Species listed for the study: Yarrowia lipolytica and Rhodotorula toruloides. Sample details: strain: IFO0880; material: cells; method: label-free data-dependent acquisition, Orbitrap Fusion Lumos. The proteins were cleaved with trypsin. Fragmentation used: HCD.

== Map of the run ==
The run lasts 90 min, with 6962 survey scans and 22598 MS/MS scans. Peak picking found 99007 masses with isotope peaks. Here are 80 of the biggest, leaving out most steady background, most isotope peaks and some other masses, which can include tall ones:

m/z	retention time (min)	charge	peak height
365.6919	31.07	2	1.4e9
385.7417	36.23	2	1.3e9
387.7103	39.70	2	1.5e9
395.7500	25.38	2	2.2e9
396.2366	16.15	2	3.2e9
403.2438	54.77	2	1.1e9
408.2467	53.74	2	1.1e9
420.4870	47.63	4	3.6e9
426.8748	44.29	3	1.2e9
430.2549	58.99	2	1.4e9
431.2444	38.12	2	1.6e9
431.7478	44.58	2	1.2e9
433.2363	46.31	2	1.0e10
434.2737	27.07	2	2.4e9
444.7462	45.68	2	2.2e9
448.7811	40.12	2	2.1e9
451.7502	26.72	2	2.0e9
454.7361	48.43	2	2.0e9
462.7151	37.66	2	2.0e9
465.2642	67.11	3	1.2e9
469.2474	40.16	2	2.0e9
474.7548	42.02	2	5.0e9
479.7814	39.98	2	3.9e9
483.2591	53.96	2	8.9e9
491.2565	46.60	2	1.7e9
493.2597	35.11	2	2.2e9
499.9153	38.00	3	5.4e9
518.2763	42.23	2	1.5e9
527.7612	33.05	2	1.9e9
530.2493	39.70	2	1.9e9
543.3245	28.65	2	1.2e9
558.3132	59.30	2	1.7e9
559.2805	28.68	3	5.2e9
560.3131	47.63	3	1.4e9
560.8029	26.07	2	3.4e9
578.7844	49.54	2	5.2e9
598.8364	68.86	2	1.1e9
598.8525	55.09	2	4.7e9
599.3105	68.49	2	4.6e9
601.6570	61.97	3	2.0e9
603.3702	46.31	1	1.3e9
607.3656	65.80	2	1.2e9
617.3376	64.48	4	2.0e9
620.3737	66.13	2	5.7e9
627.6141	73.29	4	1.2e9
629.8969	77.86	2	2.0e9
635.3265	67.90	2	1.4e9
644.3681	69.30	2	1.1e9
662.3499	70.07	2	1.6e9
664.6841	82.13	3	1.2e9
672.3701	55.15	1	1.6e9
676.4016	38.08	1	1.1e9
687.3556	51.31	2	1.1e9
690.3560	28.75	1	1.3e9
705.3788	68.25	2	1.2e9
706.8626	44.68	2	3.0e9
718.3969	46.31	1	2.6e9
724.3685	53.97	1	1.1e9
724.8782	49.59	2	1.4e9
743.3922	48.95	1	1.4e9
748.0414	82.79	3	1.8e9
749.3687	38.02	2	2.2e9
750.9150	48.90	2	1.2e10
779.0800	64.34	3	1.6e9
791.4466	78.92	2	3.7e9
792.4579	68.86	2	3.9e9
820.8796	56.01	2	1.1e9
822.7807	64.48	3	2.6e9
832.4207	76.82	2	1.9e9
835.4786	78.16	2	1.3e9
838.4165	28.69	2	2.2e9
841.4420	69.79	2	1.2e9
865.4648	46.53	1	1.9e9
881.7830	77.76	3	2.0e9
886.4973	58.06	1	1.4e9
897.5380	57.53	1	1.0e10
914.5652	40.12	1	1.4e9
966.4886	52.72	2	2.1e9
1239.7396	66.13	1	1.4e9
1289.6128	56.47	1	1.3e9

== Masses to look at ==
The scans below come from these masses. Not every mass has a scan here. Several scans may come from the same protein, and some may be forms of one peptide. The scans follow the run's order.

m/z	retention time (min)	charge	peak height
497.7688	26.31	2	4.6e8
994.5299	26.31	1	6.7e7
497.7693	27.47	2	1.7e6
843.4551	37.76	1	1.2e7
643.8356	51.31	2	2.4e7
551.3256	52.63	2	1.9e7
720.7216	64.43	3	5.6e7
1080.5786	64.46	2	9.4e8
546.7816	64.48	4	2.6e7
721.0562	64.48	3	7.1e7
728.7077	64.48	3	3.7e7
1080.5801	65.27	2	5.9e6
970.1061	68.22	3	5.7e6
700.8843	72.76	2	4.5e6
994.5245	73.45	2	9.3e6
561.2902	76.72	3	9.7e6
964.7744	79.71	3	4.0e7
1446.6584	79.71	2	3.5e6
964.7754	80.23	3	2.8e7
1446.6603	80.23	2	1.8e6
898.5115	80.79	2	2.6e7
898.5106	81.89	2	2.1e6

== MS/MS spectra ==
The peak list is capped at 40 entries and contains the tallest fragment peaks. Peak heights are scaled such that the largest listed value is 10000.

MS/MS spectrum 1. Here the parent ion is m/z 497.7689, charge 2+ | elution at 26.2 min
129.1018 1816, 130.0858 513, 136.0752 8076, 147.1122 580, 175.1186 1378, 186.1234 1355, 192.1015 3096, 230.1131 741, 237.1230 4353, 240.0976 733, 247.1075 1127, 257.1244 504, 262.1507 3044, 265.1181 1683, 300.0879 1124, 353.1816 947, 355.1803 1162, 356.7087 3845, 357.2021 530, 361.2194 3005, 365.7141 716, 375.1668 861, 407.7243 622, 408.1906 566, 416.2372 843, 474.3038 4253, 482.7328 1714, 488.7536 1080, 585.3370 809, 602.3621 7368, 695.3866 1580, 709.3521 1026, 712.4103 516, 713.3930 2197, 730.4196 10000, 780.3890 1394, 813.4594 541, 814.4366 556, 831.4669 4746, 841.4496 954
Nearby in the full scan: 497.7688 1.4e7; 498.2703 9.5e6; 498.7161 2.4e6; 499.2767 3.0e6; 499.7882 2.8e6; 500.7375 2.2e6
Assignment: YTQQLVSR
Probability correct: 99%
Other candidates: none found
Protein: Eukaryotic translation initiation factor 3 subunit H (FGENESH: predicted gene_1.383, A0A0K3C769)
Labelled peaks: y(1) 175.1186, y(2) 262.1507, y(3) 361.2194, y(4) 474.3038, y(5) 602.3621, y(6) 730.4196, y(6)^2 365.7141, y(7) 831.4669, y(7)^2 416.2372, b(2) 265.1181, y(5)-NH3 585.3370, y(6)-H2O 712.4103, y(6)-NH3 713.3930, y(6)-H2O^2 356.7087, y(6)-NH3^2 357.2021, y(7)-H2O 813.4594, y(7)-NH3 814.4366, y(7)-NH3^2 407.7243, b(2)-H2O 247.1075, b(3)-H2O 375.1668, a(2) 237.1230, int(TQ) 230.1131, int(QQ) 257.1244, imm. Y 136.0752

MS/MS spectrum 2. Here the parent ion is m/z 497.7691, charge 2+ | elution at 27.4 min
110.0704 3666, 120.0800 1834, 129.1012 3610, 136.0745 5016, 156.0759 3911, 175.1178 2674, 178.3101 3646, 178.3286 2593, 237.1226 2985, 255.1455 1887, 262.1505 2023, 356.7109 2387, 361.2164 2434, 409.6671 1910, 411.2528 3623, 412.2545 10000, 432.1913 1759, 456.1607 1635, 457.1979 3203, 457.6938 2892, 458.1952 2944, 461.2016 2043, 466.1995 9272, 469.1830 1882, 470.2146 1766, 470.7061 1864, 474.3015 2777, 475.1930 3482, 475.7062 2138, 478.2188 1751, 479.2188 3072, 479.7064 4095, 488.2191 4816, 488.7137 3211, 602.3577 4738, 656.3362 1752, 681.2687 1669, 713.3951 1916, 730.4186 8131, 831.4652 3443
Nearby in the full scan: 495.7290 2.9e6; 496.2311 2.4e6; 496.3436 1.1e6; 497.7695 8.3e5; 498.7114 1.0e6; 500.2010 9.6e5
Same precursor as scan 1. Shared peaks include scan 1's y(1), y(2), y(3), y(4), y(5), y(6) and y(7).
Assignment: YTQQLVSR
Probability correct: 99%
Other candidates: none found
Protein: Eukaryotic translation initiation factor 3 subunit H (FGENESH: predicted gene_1.383, A0A0K3C769)
Labelled peaks: y(1) 175.1178, y(2) 262.1505, y(3) 361.2164, y(4) 474.3015, y(5) 602.3577, y(6) 730.4186, y(7) 831.4652, y(6)-NH3 713.3951, y(6)-H2O^2 356.7109, a(2) 237.1226, imm. Y 136.0745

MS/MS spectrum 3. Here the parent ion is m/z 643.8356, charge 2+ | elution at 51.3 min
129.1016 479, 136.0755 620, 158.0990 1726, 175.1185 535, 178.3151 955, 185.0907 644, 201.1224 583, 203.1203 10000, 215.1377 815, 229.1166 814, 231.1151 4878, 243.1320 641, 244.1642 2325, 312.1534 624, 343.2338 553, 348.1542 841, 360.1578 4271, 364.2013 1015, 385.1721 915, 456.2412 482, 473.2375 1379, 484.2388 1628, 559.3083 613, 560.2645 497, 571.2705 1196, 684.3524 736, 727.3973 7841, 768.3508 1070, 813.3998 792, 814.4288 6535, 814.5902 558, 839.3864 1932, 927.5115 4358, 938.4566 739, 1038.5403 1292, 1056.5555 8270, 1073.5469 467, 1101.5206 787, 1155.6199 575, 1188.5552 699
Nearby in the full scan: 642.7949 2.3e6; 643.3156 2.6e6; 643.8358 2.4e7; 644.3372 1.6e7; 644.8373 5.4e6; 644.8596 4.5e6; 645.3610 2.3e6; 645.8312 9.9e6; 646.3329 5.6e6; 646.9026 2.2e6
Assignment: MVELSPASEVPK
Probability correct: 99%
Other candidates: none found
Protein: Exocyst complex component Sec10-domain containing protein (AAT19DRAFT_13923, A0A2T0AA71)
Labelled peaks: y(2) 244.1642, y(3) 343.2338, y(5) 559.3083, y(7) 727.3973, y(7)^2 364.2013, y(8) 814.4288, y(9) 927.5115, y(10) 1056.5555, y(11) 1155.6199, b(2) 231.1151, b(3) 360.1578, b(4) 473.2375, y(1)-H2O 129.1016, y(10)-H2O 1038.5403, a(2) 203.1203, int(SP) 185.0907, int(LS) 201.1224, int(EL-CO) 215.1377, int(VE) 229.1166, int(EL) 243.1320, int(PASE) 385.1721, int(PASEV) 484.2388

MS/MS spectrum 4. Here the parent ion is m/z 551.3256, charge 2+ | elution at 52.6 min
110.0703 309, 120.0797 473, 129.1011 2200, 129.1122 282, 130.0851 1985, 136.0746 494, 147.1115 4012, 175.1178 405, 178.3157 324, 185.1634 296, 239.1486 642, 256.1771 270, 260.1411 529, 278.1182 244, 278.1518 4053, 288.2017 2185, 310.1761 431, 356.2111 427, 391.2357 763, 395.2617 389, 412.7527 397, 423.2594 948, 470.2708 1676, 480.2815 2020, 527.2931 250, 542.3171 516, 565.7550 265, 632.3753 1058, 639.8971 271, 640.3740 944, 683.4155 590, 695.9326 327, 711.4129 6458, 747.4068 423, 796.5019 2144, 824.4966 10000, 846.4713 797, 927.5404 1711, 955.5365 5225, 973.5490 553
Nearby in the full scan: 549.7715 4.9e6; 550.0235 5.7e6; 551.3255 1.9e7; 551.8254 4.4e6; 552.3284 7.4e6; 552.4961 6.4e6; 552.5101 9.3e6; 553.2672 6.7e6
Assignment: VRVDGLALMK
Probability correct: 99%
Other candidates: none found
Protein: Eukaryotic translation initiation factor 3 subunit H (FGENESH: predicted gene_1.383, A0A0K3C769)
Labelled peaks: y(1) 147.1115, y(2) 278.1518, y(3) 391.2357, y(6) 632.3753, y(7) 747.4068, y(8) 846.4713, b(2) 256.1771, b(4) 470.2708, b(5) 527.2931, b(6) 640.3740, b(7) 711.4129, b(7)^2 356.2111, b(8) 824.4966, b(8)^2 412.7527, b(9) 955.5365, y(1)-H2O 129.1011, y(1)-NH3 130.0851, y(2)-H2O 260.1411, b(2)-NH3 239.1486, a(7) 683.4155, a(8) 796.5019, a(9) 927.5404, parent-H2O^2 542.3171, imm. R 129.1122

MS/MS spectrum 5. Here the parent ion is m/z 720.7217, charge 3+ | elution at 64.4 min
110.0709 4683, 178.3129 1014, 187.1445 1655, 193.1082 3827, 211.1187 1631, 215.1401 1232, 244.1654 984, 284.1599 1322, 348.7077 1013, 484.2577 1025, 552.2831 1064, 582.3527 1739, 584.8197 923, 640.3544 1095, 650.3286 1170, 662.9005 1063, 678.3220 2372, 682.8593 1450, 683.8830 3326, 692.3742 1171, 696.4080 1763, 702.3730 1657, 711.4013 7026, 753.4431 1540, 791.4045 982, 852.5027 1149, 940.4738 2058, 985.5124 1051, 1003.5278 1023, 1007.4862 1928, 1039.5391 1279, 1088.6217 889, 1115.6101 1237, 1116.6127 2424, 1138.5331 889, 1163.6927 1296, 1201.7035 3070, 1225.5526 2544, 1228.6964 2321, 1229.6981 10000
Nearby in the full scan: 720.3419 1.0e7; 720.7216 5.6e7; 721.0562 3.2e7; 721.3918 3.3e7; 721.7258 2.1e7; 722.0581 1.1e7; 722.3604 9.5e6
Assignment: TLASIAAPAPEVVDEPQVQPK
Probability correct: 90%
Other candidates: none found
Protein: Eukaryotic translation initiation factor 3 subunit H (FGENESH: predicted gene_1.383, A0A0K3C769)
Labelled peaks: y(2) 244.1654, y(6) 696.4080, y(6)^2 348.7077, y(8) 940.4738, y(9) 1039.5391, y(12)^2 682.8593, b(2) 215.1401, a(2) 187.1445

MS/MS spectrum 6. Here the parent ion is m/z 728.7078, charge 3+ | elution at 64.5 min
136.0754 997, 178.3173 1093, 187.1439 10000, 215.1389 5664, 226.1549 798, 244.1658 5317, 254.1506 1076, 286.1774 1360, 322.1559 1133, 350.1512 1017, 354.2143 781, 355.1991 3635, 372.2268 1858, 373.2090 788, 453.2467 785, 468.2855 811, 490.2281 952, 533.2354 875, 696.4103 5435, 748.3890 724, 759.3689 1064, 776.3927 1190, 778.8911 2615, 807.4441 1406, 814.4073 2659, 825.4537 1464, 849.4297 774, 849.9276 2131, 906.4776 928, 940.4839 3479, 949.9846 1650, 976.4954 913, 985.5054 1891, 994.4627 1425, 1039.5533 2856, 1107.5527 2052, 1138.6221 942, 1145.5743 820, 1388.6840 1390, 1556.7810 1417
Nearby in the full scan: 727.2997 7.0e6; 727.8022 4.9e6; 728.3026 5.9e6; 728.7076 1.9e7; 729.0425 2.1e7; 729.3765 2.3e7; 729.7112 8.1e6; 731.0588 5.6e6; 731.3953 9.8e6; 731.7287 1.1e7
Against scan 5, this peptide measures about 23.96 Da heavier. Shared peaks include that scan's b(2), y(2), y(6), y(8) and y(9).
Assignment: TLASIAAPAPEVVDEPQVQPK plus an aluminium ion in place of three protons (+23.958 Da), site not determined
Probability correct: 90%
Other candidates: none found
Protein: Eukaryotic translation initiation factor 3 subunit H (FGENESH: predicted gene_1.383, A0A0K3C769)
Labelled peaks: y(2) 244.1658, y(3) 372.2268, y(6) 696.4103, y(7) 825.4537, y(8) 940.4839, y(9) 1039.5533, y(10) 1138.6221, y(12) 1388.6840, y(14) 1556.7810, y(14)^2 778.8911, y(15)^2 814.4073, y(16)^2 849.9276, y(17)^2 906.4776, y(18)^2 949.9846, y(19)^2 985.5054, b(2) 215.1389, b(3) 286.1774, b(4) 373.2090, b(12) 1145.5743, y(3)-H2O 354.2143, y(7)-H2O 807.4441, y(19)-H2O^2 976.4954, b(4)-H2O 355.1991, b(5)-H2O 468.2855, a(2) 187.1439, int(PQVQ) 453.2467

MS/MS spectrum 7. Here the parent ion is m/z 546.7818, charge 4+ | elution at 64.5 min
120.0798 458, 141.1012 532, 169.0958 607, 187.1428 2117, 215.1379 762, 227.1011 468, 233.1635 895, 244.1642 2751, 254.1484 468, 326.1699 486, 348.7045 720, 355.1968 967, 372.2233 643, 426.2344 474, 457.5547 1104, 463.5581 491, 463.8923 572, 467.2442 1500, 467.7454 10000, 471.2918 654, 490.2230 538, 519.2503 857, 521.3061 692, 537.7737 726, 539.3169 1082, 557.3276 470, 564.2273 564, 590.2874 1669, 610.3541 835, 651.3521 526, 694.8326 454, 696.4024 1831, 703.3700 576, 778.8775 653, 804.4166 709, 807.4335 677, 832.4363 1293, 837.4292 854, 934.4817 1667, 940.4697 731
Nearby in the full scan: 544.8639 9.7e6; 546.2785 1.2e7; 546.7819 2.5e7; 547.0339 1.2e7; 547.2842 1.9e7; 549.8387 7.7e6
Assignment: TLASIAAPAPEVVDEPQVQPK with an aluminium ion in place of three protons (+23.958 Da) (unlocalised)
Probability correct: 40%
Other candidates: none found
Protein: Eukaryotic translation initiation factor 3 subunit H (FGENESH: predicted gene_1.383, A0A0K3C769), if the peptide is right
Labelled peaks: y(2) 244.1642, y(3) 372.2233, y(4) 471.2918, y(6) 696.4024, y(6)^2 348.7045, y(12)^2 694.8326, y(14)^2 778.8775, b(2) 215.1379, b(6) 557.3276, y(7)-H2O 807.4335, b(4)-H2O 355.1968, b(6)-H2O 539.3169, b(7)-H2O 610.3541, a(2) 187.1428, int(PEV) 326.1699

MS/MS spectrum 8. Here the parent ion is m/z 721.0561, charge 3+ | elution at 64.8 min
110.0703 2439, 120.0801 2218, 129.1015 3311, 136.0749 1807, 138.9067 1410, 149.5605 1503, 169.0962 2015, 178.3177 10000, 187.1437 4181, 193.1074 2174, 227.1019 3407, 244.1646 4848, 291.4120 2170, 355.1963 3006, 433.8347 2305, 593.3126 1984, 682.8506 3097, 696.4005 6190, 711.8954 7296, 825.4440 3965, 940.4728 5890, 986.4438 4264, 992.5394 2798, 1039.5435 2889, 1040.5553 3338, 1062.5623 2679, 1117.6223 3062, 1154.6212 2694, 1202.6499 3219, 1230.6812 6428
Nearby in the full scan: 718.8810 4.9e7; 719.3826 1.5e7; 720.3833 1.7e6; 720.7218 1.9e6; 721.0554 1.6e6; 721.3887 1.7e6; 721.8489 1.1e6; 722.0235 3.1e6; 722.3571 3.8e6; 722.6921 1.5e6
Assignment: TLASIAAPAPEVVDEPQVQPK at M+1
Probability correct: 90%
Other candidates: none found
Protein: Eukaryotic translation initiation factor 3 subunit H (FGENESH: predicted gene_1.383, A0A0K3C769)
Labelled peaks: y(2) 244.1646, y(6) 696.4005, y(7) 825.4440, y(8) 940.4728, y(9) 1039.5435, y(12)^2 682.8506, y(1)-H2O 129.1015, b(4)-H2O 355.1963, a(2) 187.1437, y(9) iso1 1040.5553

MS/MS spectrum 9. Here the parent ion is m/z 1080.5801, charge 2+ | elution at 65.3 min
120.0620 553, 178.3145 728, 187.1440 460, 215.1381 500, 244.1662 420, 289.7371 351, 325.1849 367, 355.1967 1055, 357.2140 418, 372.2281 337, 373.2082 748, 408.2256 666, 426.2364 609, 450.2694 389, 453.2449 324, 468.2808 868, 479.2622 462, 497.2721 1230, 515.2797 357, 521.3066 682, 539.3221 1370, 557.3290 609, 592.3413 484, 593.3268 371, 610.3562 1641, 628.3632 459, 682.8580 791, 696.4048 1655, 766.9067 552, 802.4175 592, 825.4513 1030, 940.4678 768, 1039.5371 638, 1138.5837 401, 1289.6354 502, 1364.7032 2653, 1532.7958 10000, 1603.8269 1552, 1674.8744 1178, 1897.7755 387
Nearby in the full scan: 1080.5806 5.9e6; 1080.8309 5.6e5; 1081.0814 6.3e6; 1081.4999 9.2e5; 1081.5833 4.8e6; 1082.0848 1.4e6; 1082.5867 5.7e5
Same neutral mass as scan 5, in a different charge state. Recurring here: that scan's b(2), y(2), y(6), y(8), y(9) and y(12)^2.
Assignment: TLASIAAPAPEVVDEPQVQPK
Probability correct: 99%
Other candidates: none found
Protein: Eukaryotic translation initiation factor 3 subunit H (FGENESH: predicted gene_1.383, A0A0K3C769)
Labelled peaks: y(2) 244.1662, y(3) 372.2281, y(6) 696.4048, y(7) 825.4513, y(8) 940.4678, y(9) 1039.5371, y(12) 1364.7032, y(12)^2 682.8580, y(14) 1532.7958, y(14)^2 766.9067, y(15) 1603.8269, y(15)^2 802.4175, y(16) 1674.8744, b(2) 215.1381, b(4) 373.2082, b(6) 557.3290, b(7) 628.3632, b(4)-H2O 355.1967, b(5)-H2O 468.2808, b(6)-H2O 539.3221, b(7)-H2O 610.3562, a(2) 187.1440, int(PQV) 325.1849, int(PQVQ) 453.2449, int(PAPEVV) 593.3268

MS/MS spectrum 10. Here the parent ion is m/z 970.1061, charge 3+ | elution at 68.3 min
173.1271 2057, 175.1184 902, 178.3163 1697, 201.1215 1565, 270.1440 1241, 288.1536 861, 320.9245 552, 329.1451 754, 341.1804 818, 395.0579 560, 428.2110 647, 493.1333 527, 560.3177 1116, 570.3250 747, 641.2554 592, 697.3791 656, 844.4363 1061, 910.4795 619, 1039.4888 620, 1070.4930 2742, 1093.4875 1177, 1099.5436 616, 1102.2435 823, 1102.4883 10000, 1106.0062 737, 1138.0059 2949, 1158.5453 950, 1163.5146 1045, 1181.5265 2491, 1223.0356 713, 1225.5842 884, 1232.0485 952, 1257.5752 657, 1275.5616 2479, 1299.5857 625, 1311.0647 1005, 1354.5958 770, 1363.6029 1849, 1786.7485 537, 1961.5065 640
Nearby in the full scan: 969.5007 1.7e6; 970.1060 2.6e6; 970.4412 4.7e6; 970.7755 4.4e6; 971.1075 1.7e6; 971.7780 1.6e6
Assignment: SLSASTSAPC[Nethylmaleimide]SVESLAEGM[Oxidation]DFHGTINR
Probability correct: 99%
Other candidates: none found
Protein: Hsp70 protein-domain containing protein (FGENESH: predicted gene_3.284, A0A0K3CBG2)
Labelled peaks: y(1) 175.1184, y(5) 560.3177, y(6) 697.3791, y(7) 844.4363, y(10) 1163.5146, y(12) 1363.6029, y(19)^2 1102.4883, y(20)^2 1138.0059, y(21)^2 1181.5265, y(22)^2 1232.0485, y(23)^2 1275.5616, y(24)^2 1311.0647, y(25)^2 1354.5958, b(2) 201.1215, b(3) 288.1536, y(19)-CH4SO^2 1070.4930, y(19)-H2O^2 1093.4875, y(20)-CH4SO^2 1106.0062, y(22)-H2O^2 1223.0356, b(3)-H2O 270.1440, b(4)-H2O 341.1804, b(5)-H2O 428.2110, a(2) 173.1271, int(PC[Nethylmaleimide]SVE) 641.2554

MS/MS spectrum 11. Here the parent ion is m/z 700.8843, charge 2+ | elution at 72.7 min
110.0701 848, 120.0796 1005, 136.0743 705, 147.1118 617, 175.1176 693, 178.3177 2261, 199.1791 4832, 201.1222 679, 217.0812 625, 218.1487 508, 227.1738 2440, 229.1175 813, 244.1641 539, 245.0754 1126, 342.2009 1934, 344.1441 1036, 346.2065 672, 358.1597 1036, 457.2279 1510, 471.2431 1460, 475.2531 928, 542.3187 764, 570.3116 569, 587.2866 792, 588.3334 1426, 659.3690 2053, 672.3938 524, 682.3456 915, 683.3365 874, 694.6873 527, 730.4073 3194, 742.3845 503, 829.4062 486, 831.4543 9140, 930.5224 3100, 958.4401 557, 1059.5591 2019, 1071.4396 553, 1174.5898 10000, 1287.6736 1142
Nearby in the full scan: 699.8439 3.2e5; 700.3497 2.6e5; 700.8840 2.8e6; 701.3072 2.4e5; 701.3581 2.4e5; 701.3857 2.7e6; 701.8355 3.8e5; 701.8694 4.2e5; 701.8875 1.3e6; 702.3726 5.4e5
Assignment: ILDQ[Deamidated]VTAALEQAK
Probability correct: 99%
Other candidates: none found
Protein: Hsp70 protein-domain containing protein (FGENESH: predicted gene_3.284, A0A0K3CBG2)
Labelled peaks: y(1) 147.1118, y(2) 218.1487, y(3) 346.2065, y(4) 475.2531, y(5) 588.3334, y(6) 659.3690, y(7) 730.4073, y(8) 831.4543, y(9) 930.5224, y(10) 1059.5591, y(11) 1174.5898, y(12) 1287.6736, b(2) 227.1738, b(3) 342.2009, b(4) 471.2431, b(5) 570.3116, y(2)-NH3 201.1222, a(2) 199.1791, a(5) 542.3187, int(DQ[Deamidated]-CO) 217.0812, int(LD) 229.1175, int(DQ[Deamidated]) 245.0754, int(DQ[Deamidated]V) 344.1441, int(LDQ[Deamidated]) 358.1597, int(LDQ[Deamidated]V) 457.2279

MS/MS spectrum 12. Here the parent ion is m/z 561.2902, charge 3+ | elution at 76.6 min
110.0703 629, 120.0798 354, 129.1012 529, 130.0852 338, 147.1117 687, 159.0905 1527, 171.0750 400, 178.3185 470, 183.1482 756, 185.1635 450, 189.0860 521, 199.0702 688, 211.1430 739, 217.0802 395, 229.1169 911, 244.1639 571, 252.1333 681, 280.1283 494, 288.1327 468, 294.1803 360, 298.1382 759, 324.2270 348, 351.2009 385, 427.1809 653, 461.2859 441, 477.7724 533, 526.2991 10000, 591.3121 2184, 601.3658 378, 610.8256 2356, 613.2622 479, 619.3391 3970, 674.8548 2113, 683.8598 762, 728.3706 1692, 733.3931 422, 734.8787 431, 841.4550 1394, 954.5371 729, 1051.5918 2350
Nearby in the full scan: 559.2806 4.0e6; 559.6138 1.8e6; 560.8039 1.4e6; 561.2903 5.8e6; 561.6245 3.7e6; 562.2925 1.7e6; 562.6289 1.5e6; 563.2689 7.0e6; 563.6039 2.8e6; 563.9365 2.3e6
Assignment: ESVEWPLLHPEAFK
Probability correct: 99%
Other candidates: none found
Protein: P-loop containing nucleoside triphosphate hydrolase protein (FGENESH: predicted gene_1.562, A0A0K3CC16)
Labelled peaks: y(1) 147.1117, y(2) 294.1803, y(5) 591.3121, y(6) 728.3706, y(7) 841.4550, y(8) 954.5371, y(8)^2 477.7724, y(9) 1051.5918, y(9)^2 526.2991, y(10)^2 619.3391, y(11)^2 683.8598, y(12)^2 733.3931, b(2) 217.0802, y(1)-H2O 129.1012, y(1)-NH3 130.0852, y(10)-NH3^2 610.8256, y(11)-H2O^2 674.8548, b(2)-H2O 199.0702, b(3)-H2O 298.1382, b(4)-H2O 427.1809, b(5)-H2O 613.2622, a(2) 189.0860, int(PL-CO) 183.1482, int(PL) 211.1430, int(VE) 229.1169, int(PLL) 324.2270, int(PLLH) 461.2859, imm. H 110.0703, imm. F 120.0798, imm. W 159.0905

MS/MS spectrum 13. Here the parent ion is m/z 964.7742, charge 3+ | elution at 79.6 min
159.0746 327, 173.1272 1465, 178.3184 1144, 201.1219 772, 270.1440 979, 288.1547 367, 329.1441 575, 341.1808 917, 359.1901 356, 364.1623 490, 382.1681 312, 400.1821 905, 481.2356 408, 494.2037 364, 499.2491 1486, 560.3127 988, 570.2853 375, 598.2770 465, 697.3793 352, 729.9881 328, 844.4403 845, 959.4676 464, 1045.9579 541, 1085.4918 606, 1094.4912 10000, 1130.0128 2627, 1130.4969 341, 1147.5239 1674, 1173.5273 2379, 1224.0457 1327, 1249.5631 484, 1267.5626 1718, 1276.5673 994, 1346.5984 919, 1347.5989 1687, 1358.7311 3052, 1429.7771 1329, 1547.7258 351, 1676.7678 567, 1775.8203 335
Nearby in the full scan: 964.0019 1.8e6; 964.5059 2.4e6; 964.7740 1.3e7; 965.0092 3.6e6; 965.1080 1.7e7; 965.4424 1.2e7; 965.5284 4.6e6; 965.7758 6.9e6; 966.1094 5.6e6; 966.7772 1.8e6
Relative to scan 10, the neutral mass is about 16.00 Da lighter. Shared peaks include scan 10's b(2), b(3), y(5), y(6) and y(7). Shifted by that mass, divided by the ion's charge: scan 10's y(10) to 1147.5239, y(12) to 1347.5989, y(19)^2 to 1094.4912, y(20)^2 to 1130.0128, y(21)^2 to 1173.5273.
Assignment: SLSASTSAPC[Nethylmaleimide]SVESLAEGMDFHGTINR
Probability correct: 99%
Other candidates: none found
Protein: Hsp70 protein-domain containing protein (FGENESH: predicted gene_3.284, A0A0K3CBG2)
Labelled peaks: y(5) 560.3127, y(6) 697.3793, y(7) 844.4403, y(8) 959.4676, y(10) 1147.5239, y(11) 1276.5673, y(12) 1347.5989, y(14) 1547.7258, y(15) 1676.7678, y(16) 1775.8203, y(18)^2 1045.9579, y(19)^2 1094.4912, y(20)^2 1130.0128, y(21)^2 1173.5273, y(22)^2 1224.0457, y(23)^2 1267.5626, y(25)^2 1346.5984, b(2) 201.1219, b(3) 288.1547, b(4) 359.1901, y(10)-NH3 1130.4969, y(19)-H2O^2 1085.4918, b(3)-H2O 270.1440, b(4)-H2O 341.1808, a(2) 173.1272, int(SA) 159.0746

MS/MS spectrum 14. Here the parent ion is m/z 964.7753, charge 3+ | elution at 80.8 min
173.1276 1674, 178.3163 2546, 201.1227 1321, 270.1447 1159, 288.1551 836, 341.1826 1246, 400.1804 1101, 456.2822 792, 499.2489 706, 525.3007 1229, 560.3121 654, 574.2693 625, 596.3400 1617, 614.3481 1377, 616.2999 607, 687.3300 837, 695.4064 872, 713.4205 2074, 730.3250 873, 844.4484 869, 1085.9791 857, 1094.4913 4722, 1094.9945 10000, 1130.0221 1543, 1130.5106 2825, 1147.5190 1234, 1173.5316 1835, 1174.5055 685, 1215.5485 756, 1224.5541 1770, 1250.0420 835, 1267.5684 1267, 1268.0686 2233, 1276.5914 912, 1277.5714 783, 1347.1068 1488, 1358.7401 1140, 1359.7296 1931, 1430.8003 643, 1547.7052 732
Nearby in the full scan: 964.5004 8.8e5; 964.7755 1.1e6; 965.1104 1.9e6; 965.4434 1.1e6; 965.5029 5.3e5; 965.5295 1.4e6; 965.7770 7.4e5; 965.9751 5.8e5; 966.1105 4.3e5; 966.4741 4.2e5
The same precursor as scan 13. Recurring here: scan 13's y(7), y(10), y(11), y(14), y(19)^2, y(20)^2, y(21)^2 and y(23)^2.
Assignment: SLSASTSAPC[Nethylmaleimide]SVESLAEGMDFHGTINR
Probability correct: 90%
Other candidates: none found
Protein: Hsp70 protein-domain containing protein (FGENESH: predicted gene_3.284, A0A0K3CBG2)
Labelled peaks: y(5) 560.3121, y(7) 844.4484, y(10) 1147.5190, y(10)^2 574.2693, y(11) 1276.5914, y(14) 1547.7052, y(19)^2 1094.4913, y(20)^2 1130.0221, y(21)^2 1173.5316, y(23)^2 1267.5684, b(2) 201.1227, b(3) 288.1551, y(10)-NH3 1130.5106, y(19)-NH3^2 1085.9791, y(22)-NH3^2 1215.5485, b(3)-H2O 270.1447, b(4)-H2O 341.1826, b(7)-H2O 616.2999, b(8)-H2O 687.3300, a(2) 173.1276, y(19)^2 iso1 1094.9945, y(23)^2 iso1 1268.0686

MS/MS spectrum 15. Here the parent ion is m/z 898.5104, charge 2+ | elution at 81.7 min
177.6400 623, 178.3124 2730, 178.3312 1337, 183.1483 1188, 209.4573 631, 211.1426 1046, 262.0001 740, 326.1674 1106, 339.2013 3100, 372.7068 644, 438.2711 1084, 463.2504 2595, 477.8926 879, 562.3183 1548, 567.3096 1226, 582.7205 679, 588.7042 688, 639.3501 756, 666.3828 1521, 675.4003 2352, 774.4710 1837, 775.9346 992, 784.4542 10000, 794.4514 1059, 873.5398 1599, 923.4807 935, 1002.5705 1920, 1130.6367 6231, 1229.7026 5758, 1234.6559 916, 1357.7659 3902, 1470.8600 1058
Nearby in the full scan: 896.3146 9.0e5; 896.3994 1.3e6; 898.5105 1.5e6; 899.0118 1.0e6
Assignment: LDPLQVQEVVLVGGTTK
Probability correct: 99%
Other candidates: none found
Protein: Hsp70 protein-domain containing protein (FGENESH: predicted gene_3.284, A0A0K3CBG2)
Labelled peaks: y(5) 463.2504, y(6) 562.3183, y(7) 675.4003, y(8) 774.4710, y(9) 873.5398, y(10) 1002.5705, y(11) 1130.6367, y(12) 1229.7026, y(13) 1357.7659, y(14) 1470.8600, y(15)^2 784.4542, b(3) 326.1674, b(5) 567.3096, b(6) 666.3828, b(8) 923.4807, y(15)-NH3^2 775.9346, int(PL-CO) 183.1483, int(PL) 211.1426, int(PLQ) 339.2013, int(PLQV) 438.2711

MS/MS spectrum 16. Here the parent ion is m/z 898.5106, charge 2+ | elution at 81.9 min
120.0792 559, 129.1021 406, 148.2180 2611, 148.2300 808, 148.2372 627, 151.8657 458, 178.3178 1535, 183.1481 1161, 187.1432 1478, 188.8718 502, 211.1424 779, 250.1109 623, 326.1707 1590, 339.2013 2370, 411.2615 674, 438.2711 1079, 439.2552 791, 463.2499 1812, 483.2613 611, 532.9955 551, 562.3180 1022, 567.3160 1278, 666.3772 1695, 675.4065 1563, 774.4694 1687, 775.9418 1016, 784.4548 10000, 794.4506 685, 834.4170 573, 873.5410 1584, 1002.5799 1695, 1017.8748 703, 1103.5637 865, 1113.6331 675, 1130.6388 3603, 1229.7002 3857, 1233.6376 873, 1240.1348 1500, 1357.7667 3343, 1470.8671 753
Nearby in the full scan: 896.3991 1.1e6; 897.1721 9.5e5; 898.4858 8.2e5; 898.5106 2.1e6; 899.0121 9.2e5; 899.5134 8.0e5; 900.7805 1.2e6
The same precursor as scan 15 and at about the same time. Recurring here: that scan's y(8), y(9), y(10), y(11), y(12), y(13), y(14) and y(15)^2.
Assignment: LDPLQVQEVVLVGGTTK
Probability correct: 99%
Other candidates: none found
Protein: Hsp70 protein-domain containing protein (FGENESH: predicted gene_3.284, A0A0K3CBG2)
Labelled peaks: y(5) 463.2499, y(6) 562.3180, y(7) 675.4065, y(8) 774.4694, y(9) 873.5410, y(10) 1002.5799, y(11) 1130.6388, y(12) 1229.7002, y(13) 1357.7667, y(14) 1470.8671, y(15)^2 784.4548, b(3) 326.1707, b(4) 439.2552, b(5) 567.3160, b(6) 666.3772, y(1)-H2O 129.1021, y(15)-NH3^2 775.9418, a(4) 411.2615, int(PL-CO) 183.1481, int(PL) 211.1424, int(PLQ) 339.2013, int(PLQV) 438.2711

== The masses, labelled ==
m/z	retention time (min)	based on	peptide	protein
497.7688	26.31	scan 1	YTQQLVSR	Eukaryotic translation initiation factor 3 subunit H (A0A0K3C769)
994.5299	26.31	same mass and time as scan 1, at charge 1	YTQQLVSR	Eukaryotic translation initiation factor 3 subunit H (A0A0K3C769)
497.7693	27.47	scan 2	YTQQLVSR	Eukaryotic translation initiation factor 3 subunit H (A0A0K3C769)
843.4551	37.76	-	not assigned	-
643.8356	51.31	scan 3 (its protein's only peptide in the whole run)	MVELSPASEVPK	Exocyst complex component Sec10-domain containing protein (A0A2T0AA71) (rests on one peptide)
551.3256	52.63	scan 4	VRVDGLALMK	Eukaryotic translation initiation factor 3 subunit H (A0A0K3C769)
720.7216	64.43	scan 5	TLASIAAPAPEVVDEPQVQPK	Eukaryotic translation initiation factor 3 subunit H (A0A0K3C769)
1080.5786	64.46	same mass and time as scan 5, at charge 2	TLASIAAPAPEVVDEPQVQPK	Eukaryotic translation initiation factor 3 subunit H (A0A0K3C769)
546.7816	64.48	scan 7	TLASIAAPAPEVVDEPQVQPK and an aluminium ion in place of three protons (+23.958 Da), position not fixed by the fragments (only a guess)	Eukaryotic translation initiation factor 3 subunit H (A0A0K3C769), if the peptide is right
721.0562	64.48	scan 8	TLASIAAPAPEVVDEPQVQPK at M+1	Eukaryotic translation initiation factor 3 subunit H (A0A0K3C769)
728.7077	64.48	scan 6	TLASIAAPAPEVVDEPQVQPK with an aluminium ion in place of three protons (+23.958 Da); the site is not settled	Eukaryotic translation initiation factor 3 subunit H (A0A0K3C769)
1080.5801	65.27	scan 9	TLASIAAPAPEVVDEPQVQPK	Eukaryotic translation initiation factor 3 subunit H (A0A0K3C769)
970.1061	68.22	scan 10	SLSASTSAPC[Nethylmaleimide]SVESLAEGM[Oxidation]DFHGTINR	Hsp70 protein-domain containing protein (A0A0K3CBG2)
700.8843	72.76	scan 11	ILDQ[Deamidated]VTAALEQAK	Hsp70 protein-domain containing protein (A0A0K3CBG2)
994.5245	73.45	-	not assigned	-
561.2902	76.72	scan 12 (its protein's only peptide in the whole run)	ESVEWPLLHPEAFK	P-loop containing nucleoside triphosphate hydrolase protein (A0A0K3CC16) (rests on one peptide)
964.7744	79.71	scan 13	SLSASTSAPC[Nethylmaleimide]SVESLAEGMDFHGTINR	Hsp70 protein-domain containing protein (A0A0K3CBG2)
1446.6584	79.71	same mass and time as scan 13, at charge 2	SLSASTSAPC[Nethylmaleimide]SVESLAEGMDFHGTINR	Hsp70 protein-domain containing protein (A0A0K3CBG2)
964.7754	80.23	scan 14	SLSASTSAPC[Nethylmaleimide]SVESLAEGMDFHGTINR	Hsp70 protein-domain containing protein (A0A0K3CBG2)
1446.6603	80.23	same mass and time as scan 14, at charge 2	SLSASTSAPC[Nethylmaleimide]SVESLAEGMDFHGTINR	Hsp70 protein-domain containing protein (A0A0K3CBG2)
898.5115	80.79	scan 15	LDPLQVQEVVLVGGTTK	Hsp70 protein-domain containing protein (A0A0K3CBG2)
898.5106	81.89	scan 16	LDPLQVQEVVLVGGTTK	Hsp70 protein-domain containing protein (A0A0K3CBG2)

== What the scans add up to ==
- Scans 1, 2, 4, 5, 6, 8 and 9: 3 peptides of Eukaryotic translation initiation factor 3 subunit H (FGENESH: predicted gene_1.383, A0A0K3C769). These scans cover residues 6-26, 48-57 and 131-138 of its 445 residues. Scan 7 may belong here too.
- Scans 10, 11, 13, 14, 15 and 16: 3 peptides of Hsp70 protein-domain containing protein (FGENESH: predicted gene_3.284, A0A0K3CBG2). These scans cover residues 322-348 and 362-391 of its 627 residues.